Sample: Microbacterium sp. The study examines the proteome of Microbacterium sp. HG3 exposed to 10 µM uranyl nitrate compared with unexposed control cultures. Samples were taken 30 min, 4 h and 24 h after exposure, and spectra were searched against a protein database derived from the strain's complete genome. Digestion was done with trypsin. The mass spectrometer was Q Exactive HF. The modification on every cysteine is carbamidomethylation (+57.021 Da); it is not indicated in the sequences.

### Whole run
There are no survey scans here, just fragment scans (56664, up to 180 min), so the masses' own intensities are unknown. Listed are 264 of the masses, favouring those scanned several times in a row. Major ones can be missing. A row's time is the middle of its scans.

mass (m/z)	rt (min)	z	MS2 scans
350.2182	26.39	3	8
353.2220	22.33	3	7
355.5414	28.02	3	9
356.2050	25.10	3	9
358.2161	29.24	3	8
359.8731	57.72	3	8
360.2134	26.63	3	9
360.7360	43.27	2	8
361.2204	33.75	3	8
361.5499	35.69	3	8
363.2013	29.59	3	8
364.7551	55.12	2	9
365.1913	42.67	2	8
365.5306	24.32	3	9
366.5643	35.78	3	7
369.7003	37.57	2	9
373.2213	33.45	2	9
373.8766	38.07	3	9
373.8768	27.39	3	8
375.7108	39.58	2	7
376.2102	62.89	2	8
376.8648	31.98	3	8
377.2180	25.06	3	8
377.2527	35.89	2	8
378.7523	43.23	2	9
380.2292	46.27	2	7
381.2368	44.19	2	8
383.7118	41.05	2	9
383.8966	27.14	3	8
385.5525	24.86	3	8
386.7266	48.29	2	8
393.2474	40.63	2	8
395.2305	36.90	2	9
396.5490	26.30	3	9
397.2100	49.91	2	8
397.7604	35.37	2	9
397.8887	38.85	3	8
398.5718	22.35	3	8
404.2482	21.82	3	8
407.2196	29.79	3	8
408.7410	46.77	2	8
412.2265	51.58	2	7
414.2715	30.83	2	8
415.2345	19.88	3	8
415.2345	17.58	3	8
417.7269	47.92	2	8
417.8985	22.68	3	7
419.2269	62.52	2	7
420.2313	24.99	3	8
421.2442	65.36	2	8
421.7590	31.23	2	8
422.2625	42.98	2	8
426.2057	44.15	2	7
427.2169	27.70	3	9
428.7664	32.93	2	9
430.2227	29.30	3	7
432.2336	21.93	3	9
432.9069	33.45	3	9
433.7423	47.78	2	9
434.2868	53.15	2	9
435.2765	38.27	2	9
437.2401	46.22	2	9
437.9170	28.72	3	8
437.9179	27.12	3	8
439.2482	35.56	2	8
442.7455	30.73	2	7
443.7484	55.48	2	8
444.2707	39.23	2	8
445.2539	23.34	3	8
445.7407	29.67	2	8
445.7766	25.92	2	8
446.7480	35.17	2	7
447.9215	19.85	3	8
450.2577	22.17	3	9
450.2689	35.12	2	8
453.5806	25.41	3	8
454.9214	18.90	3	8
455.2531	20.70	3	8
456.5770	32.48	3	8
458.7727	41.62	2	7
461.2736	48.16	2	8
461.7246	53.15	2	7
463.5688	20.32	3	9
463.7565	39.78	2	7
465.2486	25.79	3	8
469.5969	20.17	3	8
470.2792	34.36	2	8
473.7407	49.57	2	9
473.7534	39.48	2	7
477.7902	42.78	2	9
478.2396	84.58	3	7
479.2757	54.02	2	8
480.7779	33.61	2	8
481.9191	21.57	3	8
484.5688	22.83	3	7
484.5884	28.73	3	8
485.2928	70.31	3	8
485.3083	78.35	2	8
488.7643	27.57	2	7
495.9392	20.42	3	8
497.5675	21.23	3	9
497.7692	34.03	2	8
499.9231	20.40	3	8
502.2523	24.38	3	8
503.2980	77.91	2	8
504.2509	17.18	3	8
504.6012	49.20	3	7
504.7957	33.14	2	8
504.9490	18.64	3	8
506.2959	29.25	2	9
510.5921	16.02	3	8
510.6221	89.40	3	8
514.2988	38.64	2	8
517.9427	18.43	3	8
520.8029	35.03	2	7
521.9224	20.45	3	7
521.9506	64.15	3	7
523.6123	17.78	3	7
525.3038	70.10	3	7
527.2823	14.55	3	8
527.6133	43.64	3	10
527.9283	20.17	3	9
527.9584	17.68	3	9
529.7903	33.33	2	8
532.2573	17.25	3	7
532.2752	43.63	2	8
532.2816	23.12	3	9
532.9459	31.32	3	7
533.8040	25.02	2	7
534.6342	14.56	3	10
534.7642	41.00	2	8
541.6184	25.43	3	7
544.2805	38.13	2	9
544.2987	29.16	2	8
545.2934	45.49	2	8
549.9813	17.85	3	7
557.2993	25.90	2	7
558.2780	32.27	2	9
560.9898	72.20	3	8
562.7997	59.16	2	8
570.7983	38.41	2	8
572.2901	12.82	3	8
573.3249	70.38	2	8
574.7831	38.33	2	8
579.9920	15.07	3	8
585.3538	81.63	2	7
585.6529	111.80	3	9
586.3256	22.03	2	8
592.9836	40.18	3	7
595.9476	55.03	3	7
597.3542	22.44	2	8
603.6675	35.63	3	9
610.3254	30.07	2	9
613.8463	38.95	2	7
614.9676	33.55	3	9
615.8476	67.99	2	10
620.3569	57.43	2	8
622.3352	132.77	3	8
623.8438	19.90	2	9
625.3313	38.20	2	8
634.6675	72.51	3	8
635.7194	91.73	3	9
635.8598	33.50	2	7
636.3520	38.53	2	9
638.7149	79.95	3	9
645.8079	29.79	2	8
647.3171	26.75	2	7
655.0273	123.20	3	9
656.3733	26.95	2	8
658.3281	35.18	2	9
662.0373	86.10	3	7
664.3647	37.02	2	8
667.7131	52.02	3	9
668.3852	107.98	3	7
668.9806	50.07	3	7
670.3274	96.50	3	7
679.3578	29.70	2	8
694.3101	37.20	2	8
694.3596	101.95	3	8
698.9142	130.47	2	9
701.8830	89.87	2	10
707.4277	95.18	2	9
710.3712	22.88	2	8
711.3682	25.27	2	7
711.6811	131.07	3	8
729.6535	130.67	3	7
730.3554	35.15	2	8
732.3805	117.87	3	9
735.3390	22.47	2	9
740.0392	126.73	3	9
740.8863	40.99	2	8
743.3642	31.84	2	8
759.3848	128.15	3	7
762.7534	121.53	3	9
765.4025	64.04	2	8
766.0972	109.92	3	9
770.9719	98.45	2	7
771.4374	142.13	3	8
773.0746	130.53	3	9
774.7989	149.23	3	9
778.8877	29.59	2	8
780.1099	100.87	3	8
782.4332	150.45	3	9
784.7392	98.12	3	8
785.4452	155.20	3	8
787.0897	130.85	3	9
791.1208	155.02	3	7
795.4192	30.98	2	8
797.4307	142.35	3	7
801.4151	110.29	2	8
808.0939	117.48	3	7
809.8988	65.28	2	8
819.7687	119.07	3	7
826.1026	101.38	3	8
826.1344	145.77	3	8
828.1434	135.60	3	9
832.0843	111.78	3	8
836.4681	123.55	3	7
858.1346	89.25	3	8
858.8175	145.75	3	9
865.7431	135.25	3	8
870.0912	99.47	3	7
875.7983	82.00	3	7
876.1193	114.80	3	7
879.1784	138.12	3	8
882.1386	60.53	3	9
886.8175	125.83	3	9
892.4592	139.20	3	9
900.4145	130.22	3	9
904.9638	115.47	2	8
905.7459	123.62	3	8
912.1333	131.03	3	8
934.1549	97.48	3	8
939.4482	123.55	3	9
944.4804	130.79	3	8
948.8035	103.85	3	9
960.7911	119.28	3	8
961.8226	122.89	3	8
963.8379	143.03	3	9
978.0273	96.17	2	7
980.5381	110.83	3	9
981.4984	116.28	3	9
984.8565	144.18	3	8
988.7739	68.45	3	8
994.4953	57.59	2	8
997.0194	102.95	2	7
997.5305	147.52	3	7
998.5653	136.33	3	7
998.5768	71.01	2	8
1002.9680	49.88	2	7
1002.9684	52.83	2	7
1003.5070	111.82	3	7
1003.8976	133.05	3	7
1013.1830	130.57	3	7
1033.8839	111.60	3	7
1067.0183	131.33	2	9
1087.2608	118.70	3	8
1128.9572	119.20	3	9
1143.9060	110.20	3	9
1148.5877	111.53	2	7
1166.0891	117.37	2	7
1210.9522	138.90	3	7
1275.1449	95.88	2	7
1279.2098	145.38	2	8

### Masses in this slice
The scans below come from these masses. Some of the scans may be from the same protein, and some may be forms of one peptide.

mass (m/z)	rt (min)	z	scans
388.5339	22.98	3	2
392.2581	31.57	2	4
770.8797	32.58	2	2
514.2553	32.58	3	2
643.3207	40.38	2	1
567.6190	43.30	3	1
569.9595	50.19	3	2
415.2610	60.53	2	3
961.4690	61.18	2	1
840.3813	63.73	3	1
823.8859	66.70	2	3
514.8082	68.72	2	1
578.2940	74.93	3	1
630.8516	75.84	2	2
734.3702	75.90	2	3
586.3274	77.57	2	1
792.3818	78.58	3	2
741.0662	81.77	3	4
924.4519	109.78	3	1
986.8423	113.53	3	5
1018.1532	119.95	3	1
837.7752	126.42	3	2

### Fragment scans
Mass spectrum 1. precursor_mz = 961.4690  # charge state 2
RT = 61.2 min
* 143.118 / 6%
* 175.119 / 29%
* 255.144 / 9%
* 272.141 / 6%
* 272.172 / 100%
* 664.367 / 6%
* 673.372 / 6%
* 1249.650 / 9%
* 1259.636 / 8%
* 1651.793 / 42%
Matches:
  DADLDAADLVVAGPGPGDPR selected as M+1 (prob. 0.60)
  none of these (prob. 0.40)
Fragment ions:
- y(1), 175.119
- y(2)-NH3, 255.144
- y(2), 272.172
- y(13), 1249.650

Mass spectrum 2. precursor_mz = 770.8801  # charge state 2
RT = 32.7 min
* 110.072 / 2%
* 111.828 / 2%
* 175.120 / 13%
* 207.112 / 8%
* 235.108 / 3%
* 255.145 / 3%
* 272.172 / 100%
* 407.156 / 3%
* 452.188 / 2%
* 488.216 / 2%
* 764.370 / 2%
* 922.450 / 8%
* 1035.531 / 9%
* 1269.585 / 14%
Matches:
  SFDGVIAQHAQDPR (prob. 0.90)
Fragment ions:
- H immonium, 110.072
- y(1), 175.120
- a(2), 207.112
- b(2), 235.108
- y(2)-NH3, 255.145
- y(2), 272.172
- b(4), 407.156
- HAQD internal, 452.188
- b(5)-H2O, 488.216
- y(8), 922.450
- y(9), 1035.531
- b(12), 1269.585

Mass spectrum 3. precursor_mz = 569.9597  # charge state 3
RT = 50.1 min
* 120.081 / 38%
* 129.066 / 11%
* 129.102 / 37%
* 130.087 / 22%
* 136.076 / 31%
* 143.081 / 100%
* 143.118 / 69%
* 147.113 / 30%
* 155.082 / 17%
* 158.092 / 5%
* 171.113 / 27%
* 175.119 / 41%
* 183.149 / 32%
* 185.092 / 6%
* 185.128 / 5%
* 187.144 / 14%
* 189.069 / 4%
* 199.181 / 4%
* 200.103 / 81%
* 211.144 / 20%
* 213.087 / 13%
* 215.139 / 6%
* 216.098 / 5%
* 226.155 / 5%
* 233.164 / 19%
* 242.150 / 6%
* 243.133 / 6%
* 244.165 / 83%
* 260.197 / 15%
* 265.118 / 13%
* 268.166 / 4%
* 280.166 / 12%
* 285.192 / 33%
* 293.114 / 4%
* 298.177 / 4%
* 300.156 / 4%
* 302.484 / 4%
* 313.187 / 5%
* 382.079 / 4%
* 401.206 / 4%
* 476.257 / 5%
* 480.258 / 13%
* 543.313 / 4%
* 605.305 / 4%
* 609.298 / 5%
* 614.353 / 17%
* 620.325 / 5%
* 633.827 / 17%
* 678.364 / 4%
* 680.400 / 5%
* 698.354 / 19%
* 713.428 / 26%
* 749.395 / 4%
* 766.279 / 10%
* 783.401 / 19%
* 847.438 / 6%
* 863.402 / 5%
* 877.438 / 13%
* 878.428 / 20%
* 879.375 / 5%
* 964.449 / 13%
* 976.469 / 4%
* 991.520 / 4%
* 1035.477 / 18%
Matches:
  AAGLETLATDREFSAR (prob. 0.90)
Fragment ions:
- F immonium, 120.081
- b(2), 143.081
- y(1)-NH3, 158.092
- y(1), 175.119
- b(3), 200.103
- AGL internal, 242.150
- a(4), 285.192
- GLE internal, 300.156
- b(4), 313.187
- GLET internal, 401.206
- y(4), 480.258
- y(5), 609.298
- y(11)++, 633.827
- y(12)++, 698.354
- y(14)++, 783.401
- y(7)-NH3, 863.402
- y(8)-NH3, 964.449
- y(9)-NH3, 1035.477

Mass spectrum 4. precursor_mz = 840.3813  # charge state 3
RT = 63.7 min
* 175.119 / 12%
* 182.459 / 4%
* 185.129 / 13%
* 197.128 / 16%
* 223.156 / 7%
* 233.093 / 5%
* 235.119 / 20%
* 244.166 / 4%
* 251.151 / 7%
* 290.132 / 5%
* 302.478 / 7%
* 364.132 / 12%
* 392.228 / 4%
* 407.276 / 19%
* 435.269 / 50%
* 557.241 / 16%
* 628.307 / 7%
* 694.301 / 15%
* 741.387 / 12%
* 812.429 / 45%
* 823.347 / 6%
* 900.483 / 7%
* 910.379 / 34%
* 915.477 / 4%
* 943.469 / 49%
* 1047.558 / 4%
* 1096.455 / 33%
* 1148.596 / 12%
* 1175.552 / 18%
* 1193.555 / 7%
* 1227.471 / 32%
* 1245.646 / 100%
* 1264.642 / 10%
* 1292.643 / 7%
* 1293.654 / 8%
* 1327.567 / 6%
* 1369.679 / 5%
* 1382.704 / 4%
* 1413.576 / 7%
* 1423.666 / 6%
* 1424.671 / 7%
Matches:
  RPTSGELAMYSVMWSEHCSYK (prob. 0.99)
Fragment ions:
- LA internal, 185.129
- y(4), 557.241
- b(6), 628.307
- y(5), 694.301
- b(7), 741.387
- b(8), 812.429
- y(6), 823.347
- y(7), 910.379
- a(9), 915.477
- b(9), 943.469
- y(8), 1096.455
- b(11)-H2O, 1175.552
- b(11), 1193.555
- y(9), 1227.471
- a(12), 1264.642
- b(12), 1292.643
- b(12) isotope, 1293.654
- y(11), 1413.576
- b(13), 1423.666
- b(13) isotope, 1424.671

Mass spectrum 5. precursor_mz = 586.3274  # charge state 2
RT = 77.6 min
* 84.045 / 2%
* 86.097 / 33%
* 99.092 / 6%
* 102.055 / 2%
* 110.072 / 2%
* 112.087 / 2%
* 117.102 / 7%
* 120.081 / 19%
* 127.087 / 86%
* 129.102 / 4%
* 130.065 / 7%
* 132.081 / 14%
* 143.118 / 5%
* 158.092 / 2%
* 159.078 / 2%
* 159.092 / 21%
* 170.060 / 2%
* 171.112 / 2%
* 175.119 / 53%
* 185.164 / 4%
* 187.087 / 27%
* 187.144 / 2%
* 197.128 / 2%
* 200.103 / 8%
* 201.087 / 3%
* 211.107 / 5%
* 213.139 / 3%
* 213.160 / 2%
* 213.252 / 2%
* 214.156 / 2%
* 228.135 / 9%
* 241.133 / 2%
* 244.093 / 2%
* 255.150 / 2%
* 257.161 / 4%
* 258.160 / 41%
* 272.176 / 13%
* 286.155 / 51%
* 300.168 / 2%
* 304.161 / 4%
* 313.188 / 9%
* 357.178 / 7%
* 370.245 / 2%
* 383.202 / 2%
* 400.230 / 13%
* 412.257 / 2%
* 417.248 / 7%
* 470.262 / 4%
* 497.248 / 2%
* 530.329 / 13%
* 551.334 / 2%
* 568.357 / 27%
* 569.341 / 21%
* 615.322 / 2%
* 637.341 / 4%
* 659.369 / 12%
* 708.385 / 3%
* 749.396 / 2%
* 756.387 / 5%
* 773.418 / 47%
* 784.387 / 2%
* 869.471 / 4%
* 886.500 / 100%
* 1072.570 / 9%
Matches:
  VWLNEIIER (prob. 0.99)
Fragment ions:
- E-H2O immonium, 84.045
- L/I immonium, 86.097
- E immonium, 102.055
- R-NH3 immonium, 112.087
- y(1)-NH3, 158.092
- W immonium, 159.092
- y(1), 175.119
- LN internal, 228.135
- NE internal, 244.093
- a(2), 258.160
- WL-CO internal, 272.176
- b(2), 286.155
- WL internal, 300.168
- y(2), 304.161
- LNE internal, 357.178
- y(3), 417.248
- LNEI internal, 470.262
- y(4), 530.329
- y(5), 659.369
- y(6)-NH3, 756.387
- y(6), 773.418
- y(7)-NH3, 869.471
- y(7), 886.500
- y(8), 1072.570

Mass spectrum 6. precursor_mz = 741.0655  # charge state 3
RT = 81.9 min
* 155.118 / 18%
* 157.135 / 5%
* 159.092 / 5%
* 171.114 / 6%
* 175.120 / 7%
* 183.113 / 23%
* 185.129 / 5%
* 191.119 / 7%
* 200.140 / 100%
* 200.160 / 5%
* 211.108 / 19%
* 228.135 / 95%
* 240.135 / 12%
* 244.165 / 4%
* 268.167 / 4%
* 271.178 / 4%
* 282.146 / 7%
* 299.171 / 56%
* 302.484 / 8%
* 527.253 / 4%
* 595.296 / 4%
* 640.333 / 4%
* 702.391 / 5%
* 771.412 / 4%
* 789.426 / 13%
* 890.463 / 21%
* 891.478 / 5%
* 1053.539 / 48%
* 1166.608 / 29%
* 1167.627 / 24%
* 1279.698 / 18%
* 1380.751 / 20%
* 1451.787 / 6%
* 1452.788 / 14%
Matches:
  NLAVGSDIATLIYTSGSTGRPK (prob. 0.99)
Fragment ions:
- LA-CO internal, 157.135
- AV internal, 171.114
- LA internal, 185.129
- a(2), 200.140
- b(2)-NH3, 211.108
- b(2), 228.135
- y(2), 244.165
- a(3), 271.178
- b(3)-NH3, 282.146
- b(3), 299.171
- y(7), 702.391
- y(8)-H2O, 771.412
- y(8), 789.426
- y(9), 890.463
- y(10), 1053.539
- y(11), 1166.608
- y(12), 1279.698
- y(13), 1380.751
- y(14), 1451.787

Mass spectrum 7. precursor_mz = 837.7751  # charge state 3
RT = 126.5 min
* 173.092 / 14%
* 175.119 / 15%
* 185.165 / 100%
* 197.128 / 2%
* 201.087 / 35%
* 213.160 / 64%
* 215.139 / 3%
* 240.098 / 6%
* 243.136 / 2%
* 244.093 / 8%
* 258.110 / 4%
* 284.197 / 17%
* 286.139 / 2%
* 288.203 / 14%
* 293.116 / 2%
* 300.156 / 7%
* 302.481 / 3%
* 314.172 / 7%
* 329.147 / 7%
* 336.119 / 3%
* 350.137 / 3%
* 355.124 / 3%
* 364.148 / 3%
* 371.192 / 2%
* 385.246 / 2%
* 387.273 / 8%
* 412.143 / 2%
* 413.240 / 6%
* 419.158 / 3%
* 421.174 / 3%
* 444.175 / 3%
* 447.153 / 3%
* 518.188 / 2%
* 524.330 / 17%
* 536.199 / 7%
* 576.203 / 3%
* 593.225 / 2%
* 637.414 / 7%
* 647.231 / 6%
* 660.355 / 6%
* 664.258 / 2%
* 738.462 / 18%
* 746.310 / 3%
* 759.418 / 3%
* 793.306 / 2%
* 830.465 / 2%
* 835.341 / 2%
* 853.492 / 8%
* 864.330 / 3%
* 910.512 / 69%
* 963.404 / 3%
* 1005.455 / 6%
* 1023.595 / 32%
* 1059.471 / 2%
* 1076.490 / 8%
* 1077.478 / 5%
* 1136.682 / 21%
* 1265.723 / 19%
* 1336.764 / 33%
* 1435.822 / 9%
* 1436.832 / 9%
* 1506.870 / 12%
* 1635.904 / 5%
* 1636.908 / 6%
Matches:
  LVAEQDGYEAVAELLGDTLHVIR (prob. 0.99)
Fragment ions:
- AE-CO internal, 173.092
- y(1), 175.119
- a(2), 185.165
- TL-H2O internal, 197.128
- AE internal, 201.087
- b(2), 213.160
- TL internal, 215.139
- EQ-H2O internal, 240.098
- EL internal, 243.136
- QD internal, 244.093
- EQ internal, 258.110
- b(3), 284.197
- LGD internal, 286.139
- y(2), 288.203
- YE internal, 293.116
- VAE internal, 300.156
- AEL internal, 314.172
- AEQ internal, 329.147
- DGY internal, 336.119
- GYE internal, 350.137
- YEA internal, 364.148
- EAVA internal, 371.192
- a(4), 385.246
- y(3), 387.273
- b(4), 413.240
- GYEA internal, 421.174
- AEQD internal, 444.175
- y(4), 524.330
- y(5), 637.414
- y(6), 738.462
- y(7), 853.492
- y(8), 910.512
- b(9), 1005.455
- y(9), 1023.595
- b(10)-NH3, 1059.471
- b(10), 1076.490
- y(10), 1136.682
- y(11), 1265.723
- y(12), 1336.764
- y(13), 1435.822
- y(13) isotope, 1436.832
- y(14), 1506.870
- y(15), 1635.904
- y(15) isotope, 1636.908

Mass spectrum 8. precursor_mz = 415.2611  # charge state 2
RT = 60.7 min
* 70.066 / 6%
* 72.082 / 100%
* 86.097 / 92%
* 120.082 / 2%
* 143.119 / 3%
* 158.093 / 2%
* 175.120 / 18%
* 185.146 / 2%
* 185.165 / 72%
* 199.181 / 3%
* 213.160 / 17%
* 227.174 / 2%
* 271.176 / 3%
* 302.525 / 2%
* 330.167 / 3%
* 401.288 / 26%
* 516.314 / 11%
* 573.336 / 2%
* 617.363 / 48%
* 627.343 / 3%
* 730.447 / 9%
Matches:
  VLTDLLR (prob. 0.99)
Fragment ions:
- V immonium, 72.082
- L/I immonium, 86.097
- y(1)-NH3, 158.093
- y(1), 175.120
- a(2), 185.165
- LL-CO internal, 199.181
- b(2), 213.160
- LL internal, 227.174
- y(2)-NH3, 271.176
- LTD internal, 330.167
- y(3), 401.288
- y(4), 516.314
- y(5), 617.363
- y(6), 730.447

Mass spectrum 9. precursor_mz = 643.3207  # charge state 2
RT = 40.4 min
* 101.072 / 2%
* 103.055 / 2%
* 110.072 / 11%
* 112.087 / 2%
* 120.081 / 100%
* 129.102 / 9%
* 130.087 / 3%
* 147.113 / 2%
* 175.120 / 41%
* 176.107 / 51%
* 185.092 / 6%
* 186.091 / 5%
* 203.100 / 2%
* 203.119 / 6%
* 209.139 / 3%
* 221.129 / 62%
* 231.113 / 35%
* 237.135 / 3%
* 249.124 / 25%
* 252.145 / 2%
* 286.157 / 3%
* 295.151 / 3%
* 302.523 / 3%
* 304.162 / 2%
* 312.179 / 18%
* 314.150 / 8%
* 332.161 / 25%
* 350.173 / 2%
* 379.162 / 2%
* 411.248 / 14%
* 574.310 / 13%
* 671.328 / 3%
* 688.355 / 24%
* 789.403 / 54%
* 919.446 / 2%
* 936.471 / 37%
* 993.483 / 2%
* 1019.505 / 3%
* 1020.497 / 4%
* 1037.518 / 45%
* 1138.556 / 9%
Matches:
  FTTFTNYVHR (prob. 0.99)
Fragment ions:
- H immonium, 110.072
- R-NH3 immonium, 112.087
- F immonium, 120.081
- y(1), 175.120
- VH-CO internal, 209.139
- a(2), 221.129
- b(2)-H2O, 231.113
- VH internal, 237.135
- b(2), 249.124
- y(2)-NH3, 295.151
- y(2), 312.179
- b(3)-H2O, 332.161
- b(3), 350.173
- TNY internal, 379.162
- y(3), 411.248
- y(4), 574.310
- y(5)-NH3, 671.328
- y(5), 688.355
- y(6), 789.403
- y(7)-NH3, 919.446
- y(7), 936.471
- y(8)-H2O, 1019.505
- y(8)-NH3, 1020.497
- y(8), 1037.518

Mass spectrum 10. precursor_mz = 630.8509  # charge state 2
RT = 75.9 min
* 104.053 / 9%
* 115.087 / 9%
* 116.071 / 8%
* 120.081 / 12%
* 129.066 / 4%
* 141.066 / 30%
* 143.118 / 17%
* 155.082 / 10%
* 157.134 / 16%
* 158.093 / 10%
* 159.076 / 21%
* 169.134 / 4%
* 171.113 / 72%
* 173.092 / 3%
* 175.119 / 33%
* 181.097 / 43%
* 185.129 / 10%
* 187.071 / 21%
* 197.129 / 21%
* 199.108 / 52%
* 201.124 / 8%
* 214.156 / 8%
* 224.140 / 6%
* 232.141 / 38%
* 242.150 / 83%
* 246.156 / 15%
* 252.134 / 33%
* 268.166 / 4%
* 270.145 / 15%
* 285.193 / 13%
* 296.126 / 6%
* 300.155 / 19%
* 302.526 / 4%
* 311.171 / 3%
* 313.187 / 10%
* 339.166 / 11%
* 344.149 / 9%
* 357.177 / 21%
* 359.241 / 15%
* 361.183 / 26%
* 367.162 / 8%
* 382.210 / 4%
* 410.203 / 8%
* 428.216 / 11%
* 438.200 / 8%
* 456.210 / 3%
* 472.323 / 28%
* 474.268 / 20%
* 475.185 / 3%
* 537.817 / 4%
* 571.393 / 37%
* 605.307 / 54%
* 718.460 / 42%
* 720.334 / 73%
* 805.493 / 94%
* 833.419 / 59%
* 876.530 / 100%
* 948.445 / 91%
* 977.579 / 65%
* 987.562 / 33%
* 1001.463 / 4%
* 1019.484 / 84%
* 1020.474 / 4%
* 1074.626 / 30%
Matches:
  ADPTASFVLIAR (prob. 0.99)
Fragment ions:
- F immonium, 120.081
- y(1)-NH3, 158.093
- a(2), 159.076
- y(1), 175.119
- b(2), 187.071
- y(2), 246.156
- PTA-H2O internal, 252.134
- PTA internal, 270.145
- PTAS internal, 357.177
- y(3), 359.241
- b(4)-H2O, 367.162
- b(5)-H2O, 438.200
- b(5), 456.210
- y(4), 472.323
- y(10)++, 537.817
- y(5), 571.393
- y(6), 718.460
- y(7), 805.493
- y(8), 876.530
- y(9), 977.579
- y(10), 1074.626
Probable second peptide in the scan: AGLADLDMIEGR/2 at m/z 630.82, with b(2) 129.066, y(2) 232.141, b(3) 242.150, b(4) 313.187, y(3) 361.183, b(5) 428.216, y(4) 474.268, y(5) 605.307, y(6) 720.334, y(7) 833.419, y(8) 948.445, y(9) 1019.484

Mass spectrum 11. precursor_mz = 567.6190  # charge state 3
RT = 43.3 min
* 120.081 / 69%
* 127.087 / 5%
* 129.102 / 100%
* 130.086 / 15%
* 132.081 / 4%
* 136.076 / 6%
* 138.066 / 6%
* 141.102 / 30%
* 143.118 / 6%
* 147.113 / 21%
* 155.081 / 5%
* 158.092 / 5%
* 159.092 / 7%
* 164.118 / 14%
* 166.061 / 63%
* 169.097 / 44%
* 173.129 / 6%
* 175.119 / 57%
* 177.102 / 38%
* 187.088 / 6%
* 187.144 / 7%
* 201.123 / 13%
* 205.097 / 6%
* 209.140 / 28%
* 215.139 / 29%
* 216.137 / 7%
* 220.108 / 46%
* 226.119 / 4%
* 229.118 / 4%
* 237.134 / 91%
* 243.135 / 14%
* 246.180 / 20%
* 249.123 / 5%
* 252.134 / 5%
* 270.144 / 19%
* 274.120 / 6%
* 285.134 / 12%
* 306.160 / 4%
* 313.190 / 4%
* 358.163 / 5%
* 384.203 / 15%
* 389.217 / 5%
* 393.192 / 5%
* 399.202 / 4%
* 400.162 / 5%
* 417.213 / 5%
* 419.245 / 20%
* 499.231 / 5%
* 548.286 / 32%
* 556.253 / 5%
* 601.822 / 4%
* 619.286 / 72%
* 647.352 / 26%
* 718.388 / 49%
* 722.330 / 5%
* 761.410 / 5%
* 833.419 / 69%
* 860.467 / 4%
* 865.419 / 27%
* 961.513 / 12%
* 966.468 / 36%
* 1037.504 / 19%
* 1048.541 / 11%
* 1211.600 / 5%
Matches:
  VHFDGPSKDAVELMR (prob. 0.99)
Fragment ions:
- F immonium, 120.081
- y(1)-NH3, 158.092
- y(1), 175.119
- a(2), 209.140
- b(2), 237.134
- y(2), 306.160
- b(3), 384.203
- HFD internal, 400.162
- y(7)++, 417.213
- y(3), 419.245
- b(4), 499.231
- y(4), 548.286
- b(5), 556.253
- y(11)++, 601.822
- y(5), 647.352
- y(6), 718.388
- b(7)-H2O, 722.330
- y(7), 833.419
- y(8), 961.513
- y(9), 1048.541

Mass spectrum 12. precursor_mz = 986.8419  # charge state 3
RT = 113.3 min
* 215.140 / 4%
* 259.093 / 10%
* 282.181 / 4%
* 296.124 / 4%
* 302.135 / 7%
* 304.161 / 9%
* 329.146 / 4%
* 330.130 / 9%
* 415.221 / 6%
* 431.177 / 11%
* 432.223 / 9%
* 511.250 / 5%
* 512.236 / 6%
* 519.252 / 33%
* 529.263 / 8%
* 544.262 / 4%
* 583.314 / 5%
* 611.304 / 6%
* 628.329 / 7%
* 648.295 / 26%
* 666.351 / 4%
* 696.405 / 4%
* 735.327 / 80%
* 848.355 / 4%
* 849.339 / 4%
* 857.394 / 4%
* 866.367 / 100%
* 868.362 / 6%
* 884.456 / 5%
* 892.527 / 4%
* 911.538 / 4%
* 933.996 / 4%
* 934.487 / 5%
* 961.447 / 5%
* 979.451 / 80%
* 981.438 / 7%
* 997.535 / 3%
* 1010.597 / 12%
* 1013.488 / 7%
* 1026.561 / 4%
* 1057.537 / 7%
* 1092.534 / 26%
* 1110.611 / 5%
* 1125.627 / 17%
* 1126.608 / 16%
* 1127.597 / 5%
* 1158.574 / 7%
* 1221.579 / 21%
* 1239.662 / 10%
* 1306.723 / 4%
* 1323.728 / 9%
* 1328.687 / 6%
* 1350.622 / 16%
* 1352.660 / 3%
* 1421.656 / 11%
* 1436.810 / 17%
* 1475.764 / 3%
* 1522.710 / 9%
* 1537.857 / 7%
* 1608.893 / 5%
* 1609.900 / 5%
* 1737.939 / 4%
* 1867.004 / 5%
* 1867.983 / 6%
Matches:
  VSLDNVLLRDPTLTAEEILMSESQER (prob. 0.99)
Fragment ions:
- TL internal, 215.140
- EE internal, 259.093
- b(3)-H2O, 282.181
- TAE internal, 302.135
- y(2), 304.161
- DNV internal, 329.146
- AEE internal, 330.130
- b(4), 415.221
- TAEE internal, 431.177
- y(3), 432.223
- b(5)-H2O, 511.250
- b(5)-NH3, 512.236
- y(4), 519.252
- b(5), 529.263
- b(6), 628.329
- y(5), 648.295
- y(6), 735.327
- y(7)-H2O, 848.355
- y(7)-NH3, 849.339
- y(7), 866.367
- b(17)++, 933.996
- y(8)-H2O, 961.447
- y(8), 979.451
- b(9), 1010.597
- y(9), 1092.534
- b(10), 1125.627
- y(10), 1221.579
- b(12), 1323.728
- y(11), 1350.622
- y(12), 1421.656
- b(13), 1436.810
- y(13), 1522.710
- b(14), 1537.857
- b(15), 1608.893
- b(15) isotope, 1609.900
- b(16), 1737.939

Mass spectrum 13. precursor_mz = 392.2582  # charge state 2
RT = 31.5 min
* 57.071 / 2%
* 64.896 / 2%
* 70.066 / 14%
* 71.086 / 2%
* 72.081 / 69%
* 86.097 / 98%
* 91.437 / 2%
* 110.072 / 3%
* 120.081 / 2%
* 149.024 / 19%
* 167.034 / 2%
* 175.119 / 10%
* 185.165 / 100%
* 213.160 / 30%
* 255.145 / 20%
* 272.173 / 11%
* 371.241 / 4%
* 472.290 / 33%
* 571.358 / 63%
Matches:
  VIVTVPR (prob. 0.50)
  VLVTVPR (prob. 0.50)
Fragment ions (top candidate):
- P immonium, 70.066
- V immonium, 72.081
- L/I immonium, 86.097
- y(1), 175.119
- a(2), 185.165
- b(2), 213.160
- y(2)-NH3, 255.145
- y(2), 272.173
- y(3), 371.241
- y(4), 472.290
- y(5), 571.358

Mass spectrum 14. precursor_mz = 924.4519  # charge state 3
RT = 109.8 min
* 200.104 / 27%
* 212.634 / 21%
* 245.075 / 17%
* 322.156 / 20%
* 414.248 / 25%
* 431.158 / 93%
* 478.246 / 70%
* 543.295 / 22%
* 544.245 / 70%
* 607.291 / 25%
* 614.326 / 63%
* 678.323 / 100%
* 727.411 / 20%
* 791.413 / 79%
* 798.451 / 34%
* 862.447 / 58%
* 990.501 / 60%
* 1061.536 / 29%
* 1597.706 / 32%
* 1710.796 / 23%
Matches:
  DEWLISSAHDLSEGGLAQALAEGVM[+15.9949]R (prob. 0.90)
Fragment ions:
- AQ internal, 200.104
- b(2), 245.075
- y(2), 322.156
- y(4)-CH4SO, 414.248
- b(3), 431.158
- y(4), 478.246
- b(4), 544.245
- y(5), 607.291
- y(6)-CH4SO, 614.326
- y(6), 678.323
- y(7)-CH4SO, 727.411
- y(7), 791.413
- y(8)-CH4SO, 798.451
- y(8), 862.447
- y(9), 990.501
- y(10), 1061.536
- b(15), 1597.706
- b(16), 1710.796

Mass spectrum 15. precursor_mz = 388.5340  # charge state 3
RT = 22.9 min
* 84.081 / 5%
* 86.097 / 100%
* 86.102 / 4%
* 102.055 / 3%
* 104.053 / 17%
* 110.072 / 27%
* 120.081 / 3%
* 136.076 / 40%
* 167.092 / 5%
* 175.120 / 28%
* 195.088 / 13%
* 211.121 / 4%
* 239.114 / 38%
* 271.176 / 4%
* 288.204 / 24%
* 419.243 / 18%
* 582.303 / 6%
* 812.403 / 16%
Matches:
  LTHTEYMLR (prob. 0.99)
Fragment ions:
- L/I immonium, 86.097
- E immonium, 102.055
- M immonium, 104.053
- H immonium, 110.072
- Y immonium, 136.076
- y(1), 175.120
- TH-CO internal, 211.121
- TH internal, 239.114
- y(2)-NH3, 271.176
- y(2), 288.204
- y(3), 419.243
- y(4), 582.303
- y(6), 812.403

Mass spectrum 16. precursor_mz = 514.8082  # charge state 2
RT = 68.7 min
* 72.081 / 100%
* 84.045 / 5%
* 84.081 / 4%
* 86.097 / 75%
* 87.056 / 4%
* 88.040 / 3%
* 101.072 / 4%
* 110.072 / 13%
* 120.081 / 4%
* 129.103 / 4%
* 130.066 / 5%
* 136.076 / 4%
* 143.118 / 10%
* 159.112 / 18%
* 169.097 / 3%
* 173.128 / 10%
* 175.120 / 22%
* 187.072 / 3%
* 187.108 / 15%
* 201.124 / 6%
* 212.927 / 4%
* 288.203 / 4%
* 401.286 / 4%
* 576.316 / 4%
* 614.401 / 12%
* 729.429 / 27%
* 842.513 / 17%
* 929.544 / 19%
Matches:
  VSLDNVLLR (prob. 0.99)
Fragment ions:
- V immonium, 72.081
- L/I immonium, 86.097
- N immonium, 87.056
- D immonium, 88.040
- a(2), 159.112
- b(2)-H2O, 169.097
- SL-CO internal, 173.128
- y(1), 175.120
- b(2), 187.108
- SL internal, 201.124
- y(2), 288.203
- y(3), 401.286
- y(5), 614.401
- y(6), 729.429
- y(7), 842.513
- y(8), 929.544

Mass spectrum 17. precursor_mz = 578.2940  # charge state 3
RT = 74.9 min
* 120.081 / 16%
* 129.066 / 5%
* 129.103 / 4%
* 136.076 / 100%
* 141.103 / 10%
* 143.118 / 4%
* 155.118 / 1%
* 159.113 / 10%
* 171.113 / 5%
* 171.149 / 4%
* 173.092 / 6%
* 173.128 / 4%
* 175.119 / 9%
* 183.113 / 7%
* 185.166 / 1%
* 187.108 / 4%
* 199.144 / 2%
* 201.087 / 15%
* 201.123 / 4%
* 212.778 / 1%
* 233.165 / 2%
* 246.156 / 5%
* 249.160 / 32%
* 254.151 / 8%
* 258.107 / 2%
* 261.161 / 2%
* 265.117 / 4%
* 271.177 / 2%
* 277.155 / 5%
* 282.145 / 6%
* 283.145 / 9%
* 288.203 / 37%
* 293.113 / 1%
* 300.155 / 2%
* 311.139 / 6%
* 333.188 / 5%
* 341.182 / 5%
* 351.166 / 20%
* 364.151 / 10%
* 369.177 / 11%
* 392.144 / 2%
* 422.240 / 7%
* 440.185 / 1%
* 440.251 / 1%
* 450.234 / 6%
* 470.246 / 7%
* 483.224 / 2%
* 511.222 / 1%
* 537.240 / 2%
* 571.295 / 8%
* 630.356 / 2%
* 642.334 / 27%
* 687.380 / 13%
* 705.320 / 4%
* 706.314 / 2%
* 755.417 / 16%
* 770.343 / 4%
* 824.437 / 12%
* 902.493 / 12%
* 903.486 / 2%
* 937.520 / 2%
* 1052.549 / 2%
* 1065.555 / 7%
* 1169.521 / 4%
Matches:
  YLGAEFDIHGGGLDLR (prob. 0.99)
Fragment ions:
- F immonium, 120.081
- GA internal, 129.066
- Y immonium, 136.076
- LG-CO internal, 143.118
- LG internal, 171.113
- AE-CO internal, 173.092
- y(1), 175.119
- AE internal, 201.087
- a(2), 249.160
- GAE internal, 258.107
- y(2)-NH3, 271.177
- b(2), 277.155
- y(2), 288.203
- EFD internal, 392.144
- y(6), 630.356
- y(7), 687.380
- y(8), 824.437
- y(9), 937.520
- y(10), 1052.549

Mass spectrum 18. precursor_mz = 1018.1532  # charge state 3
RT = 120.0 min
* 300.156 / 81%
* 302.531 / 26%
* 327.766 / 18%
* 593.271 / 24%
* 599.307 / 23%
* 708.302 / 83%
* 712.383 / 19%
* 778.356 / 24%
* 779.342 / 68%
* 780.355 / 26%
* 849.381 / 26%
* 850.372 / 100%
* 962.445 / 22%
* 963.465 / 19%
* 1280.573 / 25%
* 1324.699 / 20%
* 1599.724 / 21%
Matches: unknown

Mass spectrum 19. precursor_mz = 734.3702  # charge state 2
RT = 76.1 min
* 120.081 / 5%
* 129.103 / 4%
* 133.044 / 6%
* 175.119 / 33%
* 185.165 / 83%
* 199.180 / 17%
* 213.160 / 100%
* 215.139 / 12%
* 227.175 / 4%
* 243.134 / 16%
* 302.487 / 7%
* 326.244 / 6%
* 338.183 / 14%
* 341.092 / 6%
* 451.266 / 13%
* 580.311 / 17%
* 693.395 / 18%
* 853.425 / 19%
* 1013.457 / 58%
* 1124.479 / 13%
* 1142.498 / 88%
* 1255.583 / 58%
Matches:
  VLIECCLELYR (prob. 0.99)
Fragment ions:
- C(cam) immonium, 133.044
- y(1), 175.119
- a(2), 185.165
- LI-CO internal, 199.180
- b(2), 213.160
- IE-CO internal, 215.139
- LI internal, 227.175
- IE internal, 243.134
- b(3), 326.244
- y(2), 338.183
- y(3), 451.266
- y(4), 580.311
- y(5), 693.395
- y(6), 853.425
- y(7), 1013.457
- y(8)-H2O, 1124.479
- y(8), 1142.498
- y(9), 1255.583

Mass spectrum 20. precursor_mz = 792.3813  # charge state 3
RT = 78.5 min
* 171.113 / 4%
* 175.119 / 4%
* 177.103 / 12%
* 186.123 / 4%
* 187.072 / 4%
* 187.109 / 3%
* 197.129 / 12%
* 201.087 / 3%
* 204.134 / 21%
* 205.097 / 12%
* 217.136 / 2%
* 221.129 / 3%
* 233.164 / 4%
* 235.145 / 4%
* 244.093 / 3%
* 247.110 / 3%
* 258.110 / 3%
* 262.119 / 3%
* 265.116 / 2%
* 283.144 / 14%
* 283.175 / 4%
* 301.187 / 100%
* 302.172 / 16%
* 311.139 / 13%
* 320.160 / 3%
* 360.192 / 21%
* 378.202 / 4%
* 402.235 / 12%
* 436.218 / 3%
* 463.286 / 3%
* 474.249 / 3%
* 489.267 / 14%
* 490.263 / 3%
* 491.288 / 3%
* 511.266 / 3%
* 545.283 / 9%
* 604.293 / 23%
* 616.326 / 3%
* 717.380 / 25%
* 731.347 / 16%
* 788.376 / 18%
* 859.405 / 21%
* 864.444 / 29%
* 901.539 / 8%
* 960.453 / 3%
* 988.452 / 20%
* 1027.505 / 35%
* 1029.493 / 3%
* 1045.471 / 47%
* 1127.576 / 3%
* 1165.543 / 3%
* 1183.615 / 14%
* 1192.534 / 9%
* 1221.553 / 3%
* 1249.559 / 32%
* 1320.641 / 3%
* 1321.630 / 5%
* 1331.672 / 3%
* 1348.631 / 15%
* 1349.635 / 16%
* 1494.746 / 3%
Matches:
  RGPYAADGAEGFGVYFIDSTPGK (prob. 0.99)
Fragment ions:
- GF-CO internal, 177.103
- y(2)-H2O, 186.123
- AD internal, 187.072
- y(2)-NH3, 187.109
- AE internal, 201.087
- y(2), 204.134
- GF internal, 205.097
- ADG internal, 244.093
- AAD internal, 258.110
- GFG internal, 262.119
- YF-CO internal, 283.144
- y(3)-H2O, 283.175
- y(3), 301.187
- YF internal, 311.139
- GVY internal, 320.160
- y(4), 402.235
- b(4), 474.249
- y(5), 489.267
- b(5), 545.283
- y(6), 604.293
- b(6), 616.326
- y(7), 717.380
- b(7), 731.347
- b(8), 788.376
- b(9), 859.405
- y(8), 864.444
- a(10), 960.453
- b(10), 988.452
- y(9), 1027.505
- b(11), 1045.471
- b(12), 1192.534
- b(13), 1249.559
- a(14), 1320.641
- b(14), 1348.631
- b(14) isotope, 1349.635

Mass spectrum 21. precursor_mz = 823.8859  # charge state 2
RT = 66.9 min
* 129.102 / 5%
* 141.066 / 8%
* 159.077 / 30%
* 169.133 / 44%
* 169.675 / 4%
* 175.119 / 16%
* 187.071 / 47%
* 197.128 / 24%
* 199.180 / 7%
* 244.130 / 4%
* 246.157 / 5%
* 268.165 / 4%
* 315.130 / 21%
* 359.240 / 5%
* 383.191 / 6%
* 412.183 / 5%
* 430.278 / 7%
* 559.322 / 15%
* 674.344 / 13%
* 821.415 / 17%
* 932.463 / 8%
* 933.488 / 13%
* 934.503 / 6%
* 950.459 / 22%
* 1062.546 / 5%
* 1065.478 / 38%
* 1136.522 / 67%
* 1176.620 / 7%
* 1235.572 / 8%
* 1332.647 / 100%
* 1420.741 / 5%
Matches:
  GEQPVADEFDEALAR (prob. 0.99)
Fragment ions:
- a(2), 159.077
- PV-CO internal, 169.133
- y(1), 175.119
- b(2), 187.071
- PV internal, 197.128
- y(2), 246.157
- PVA internal, 268.165
- b(3), 315.130
- y(3), 359.240
- PVAD internal, 383.191
- b(4), 412.183
- y(4), 430.278
- y(5), 559.322
- y(6), 674.344
- y(7), 821.415
- y(8), 950.459
- y(9), 1065.478
- y(10), 1136.522
- y(12), 1332.647

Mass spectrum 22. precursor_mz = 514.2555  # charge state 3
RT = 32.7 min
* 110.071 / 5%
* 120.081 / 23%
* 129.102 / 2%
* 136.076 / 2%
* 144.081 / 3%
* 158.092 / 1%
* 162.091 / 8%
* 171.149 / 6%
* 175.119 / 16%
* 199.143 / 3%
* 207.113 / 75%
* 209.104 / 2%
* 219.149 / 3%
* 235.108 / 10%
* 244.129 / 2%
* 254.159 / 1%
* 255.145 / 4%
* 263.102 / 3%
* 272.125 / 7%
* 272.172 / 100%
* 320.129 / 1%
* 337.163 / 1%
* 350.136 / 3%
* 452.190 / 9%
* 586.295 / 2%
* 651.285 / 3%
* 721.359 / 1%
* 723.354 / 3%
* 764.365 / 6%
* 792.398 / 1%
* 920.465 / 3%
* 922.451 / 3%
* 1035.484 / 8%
Same neutral mass as scan 2, in a different charge state and at about the same time. Recurring here: scan 2's b(2), y(1), y(2) and y(8).
Matches:
  SFDGVIAQHAQDPR (prob. 0.99)
Fragment ions:
- H immonium, 110.071
- F immonium, 120.081
- y(1)-NH3, 158.092
- y(1), 175.119
- a(2), 207.113
- HA internal, 209.104
- b(2), 235.108
- y(2)-H2O, 254.159
- y(2)-NH3, 255.145
- FD internal, 263.102
- DGV internal, 272.125
- y(2), 272.172
- AQH internal, 337.163
- b(3), 350.136
- HAQD internal, 452.190
- y(5), 586.295
- y(6), 723.354
- y(8), 922.451

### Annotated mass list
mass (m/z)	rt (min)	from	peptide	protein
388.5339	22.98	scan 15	LTHTEYMLR	phzE1
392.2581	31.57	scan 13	VIVTVPR (I or L uncertain)	purL
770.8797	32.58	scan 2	SFDGVIAQHAQDPR	pyrC
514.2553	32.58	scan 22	SFDGVIAQHAQDPR	pyrC
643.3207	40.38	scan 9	FTTFTNYVHR	-
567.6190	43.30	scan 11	VHFDGPSKDAVELMR	-
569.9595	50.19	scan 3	AAGLETLATDREFSAR	-
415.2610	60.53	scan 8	VLTDLLR	M20/M25/M40 family metallo-hydrolase (A0ACD4BAY0)
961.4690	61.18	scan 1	DADLDAADLVVAGPGPGDPR selected as M+1 (uncertain)	phzE1, if the peptide is right
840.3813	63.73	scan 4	RPTSGELAMYSVMWSEHCSYK	purL
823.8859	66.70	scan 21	GEQPVADEFDEALAR	-
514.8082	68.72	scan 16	VSLDNVLLR	purL
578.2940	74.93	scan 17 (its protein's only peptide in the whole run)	YLGAEFDIHGGGLDLR	a variant or close relative of cysS (rests on one peptide)
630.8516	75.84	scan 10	ADPTASFVLIAR	phzE1
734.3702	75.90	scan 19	VLIECCLELYR	purL
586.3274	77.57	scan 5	VWLNEIIER	purL
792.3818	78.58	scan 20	RGPYAADGAEGFGVYFIDSTPGK	-
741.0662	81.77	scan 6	NLAVGSDIATLIYTSGSTGRPK	-
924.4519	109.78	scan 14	DEWLISSAHDLSEGGLAQALAEGVM[+15.9949]R	purL
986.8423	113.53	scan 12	VSLDNVLLRDPTLTAEEILMSESQER	purL
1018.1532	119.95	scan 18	unassigned	-
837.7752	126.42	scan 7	LVAEQDGYEAVAELLGDTLHVIR	-

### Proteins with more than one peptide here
- Scans 4, 5, 12, 13, 14, 16 and 19: 7 peptides of Phosphoribosylformylglycinamidine synthase subunit PurL (purL, A0AAJ5VBL7, Microbacterium maritypicum). These scans cover residues 49-69, 271-281, 313-338, 649-674, 681-689 and 706-712 of its 776 residues.
- Scans 10 and 15: 2 peptides of anthranilate synthase (phzE1, A0A4Y4B3Y4, Microbacterium maritypicum). These scans cover residues 11-22 and 264-272 of its 627 residues. Scan 1 may belong here too.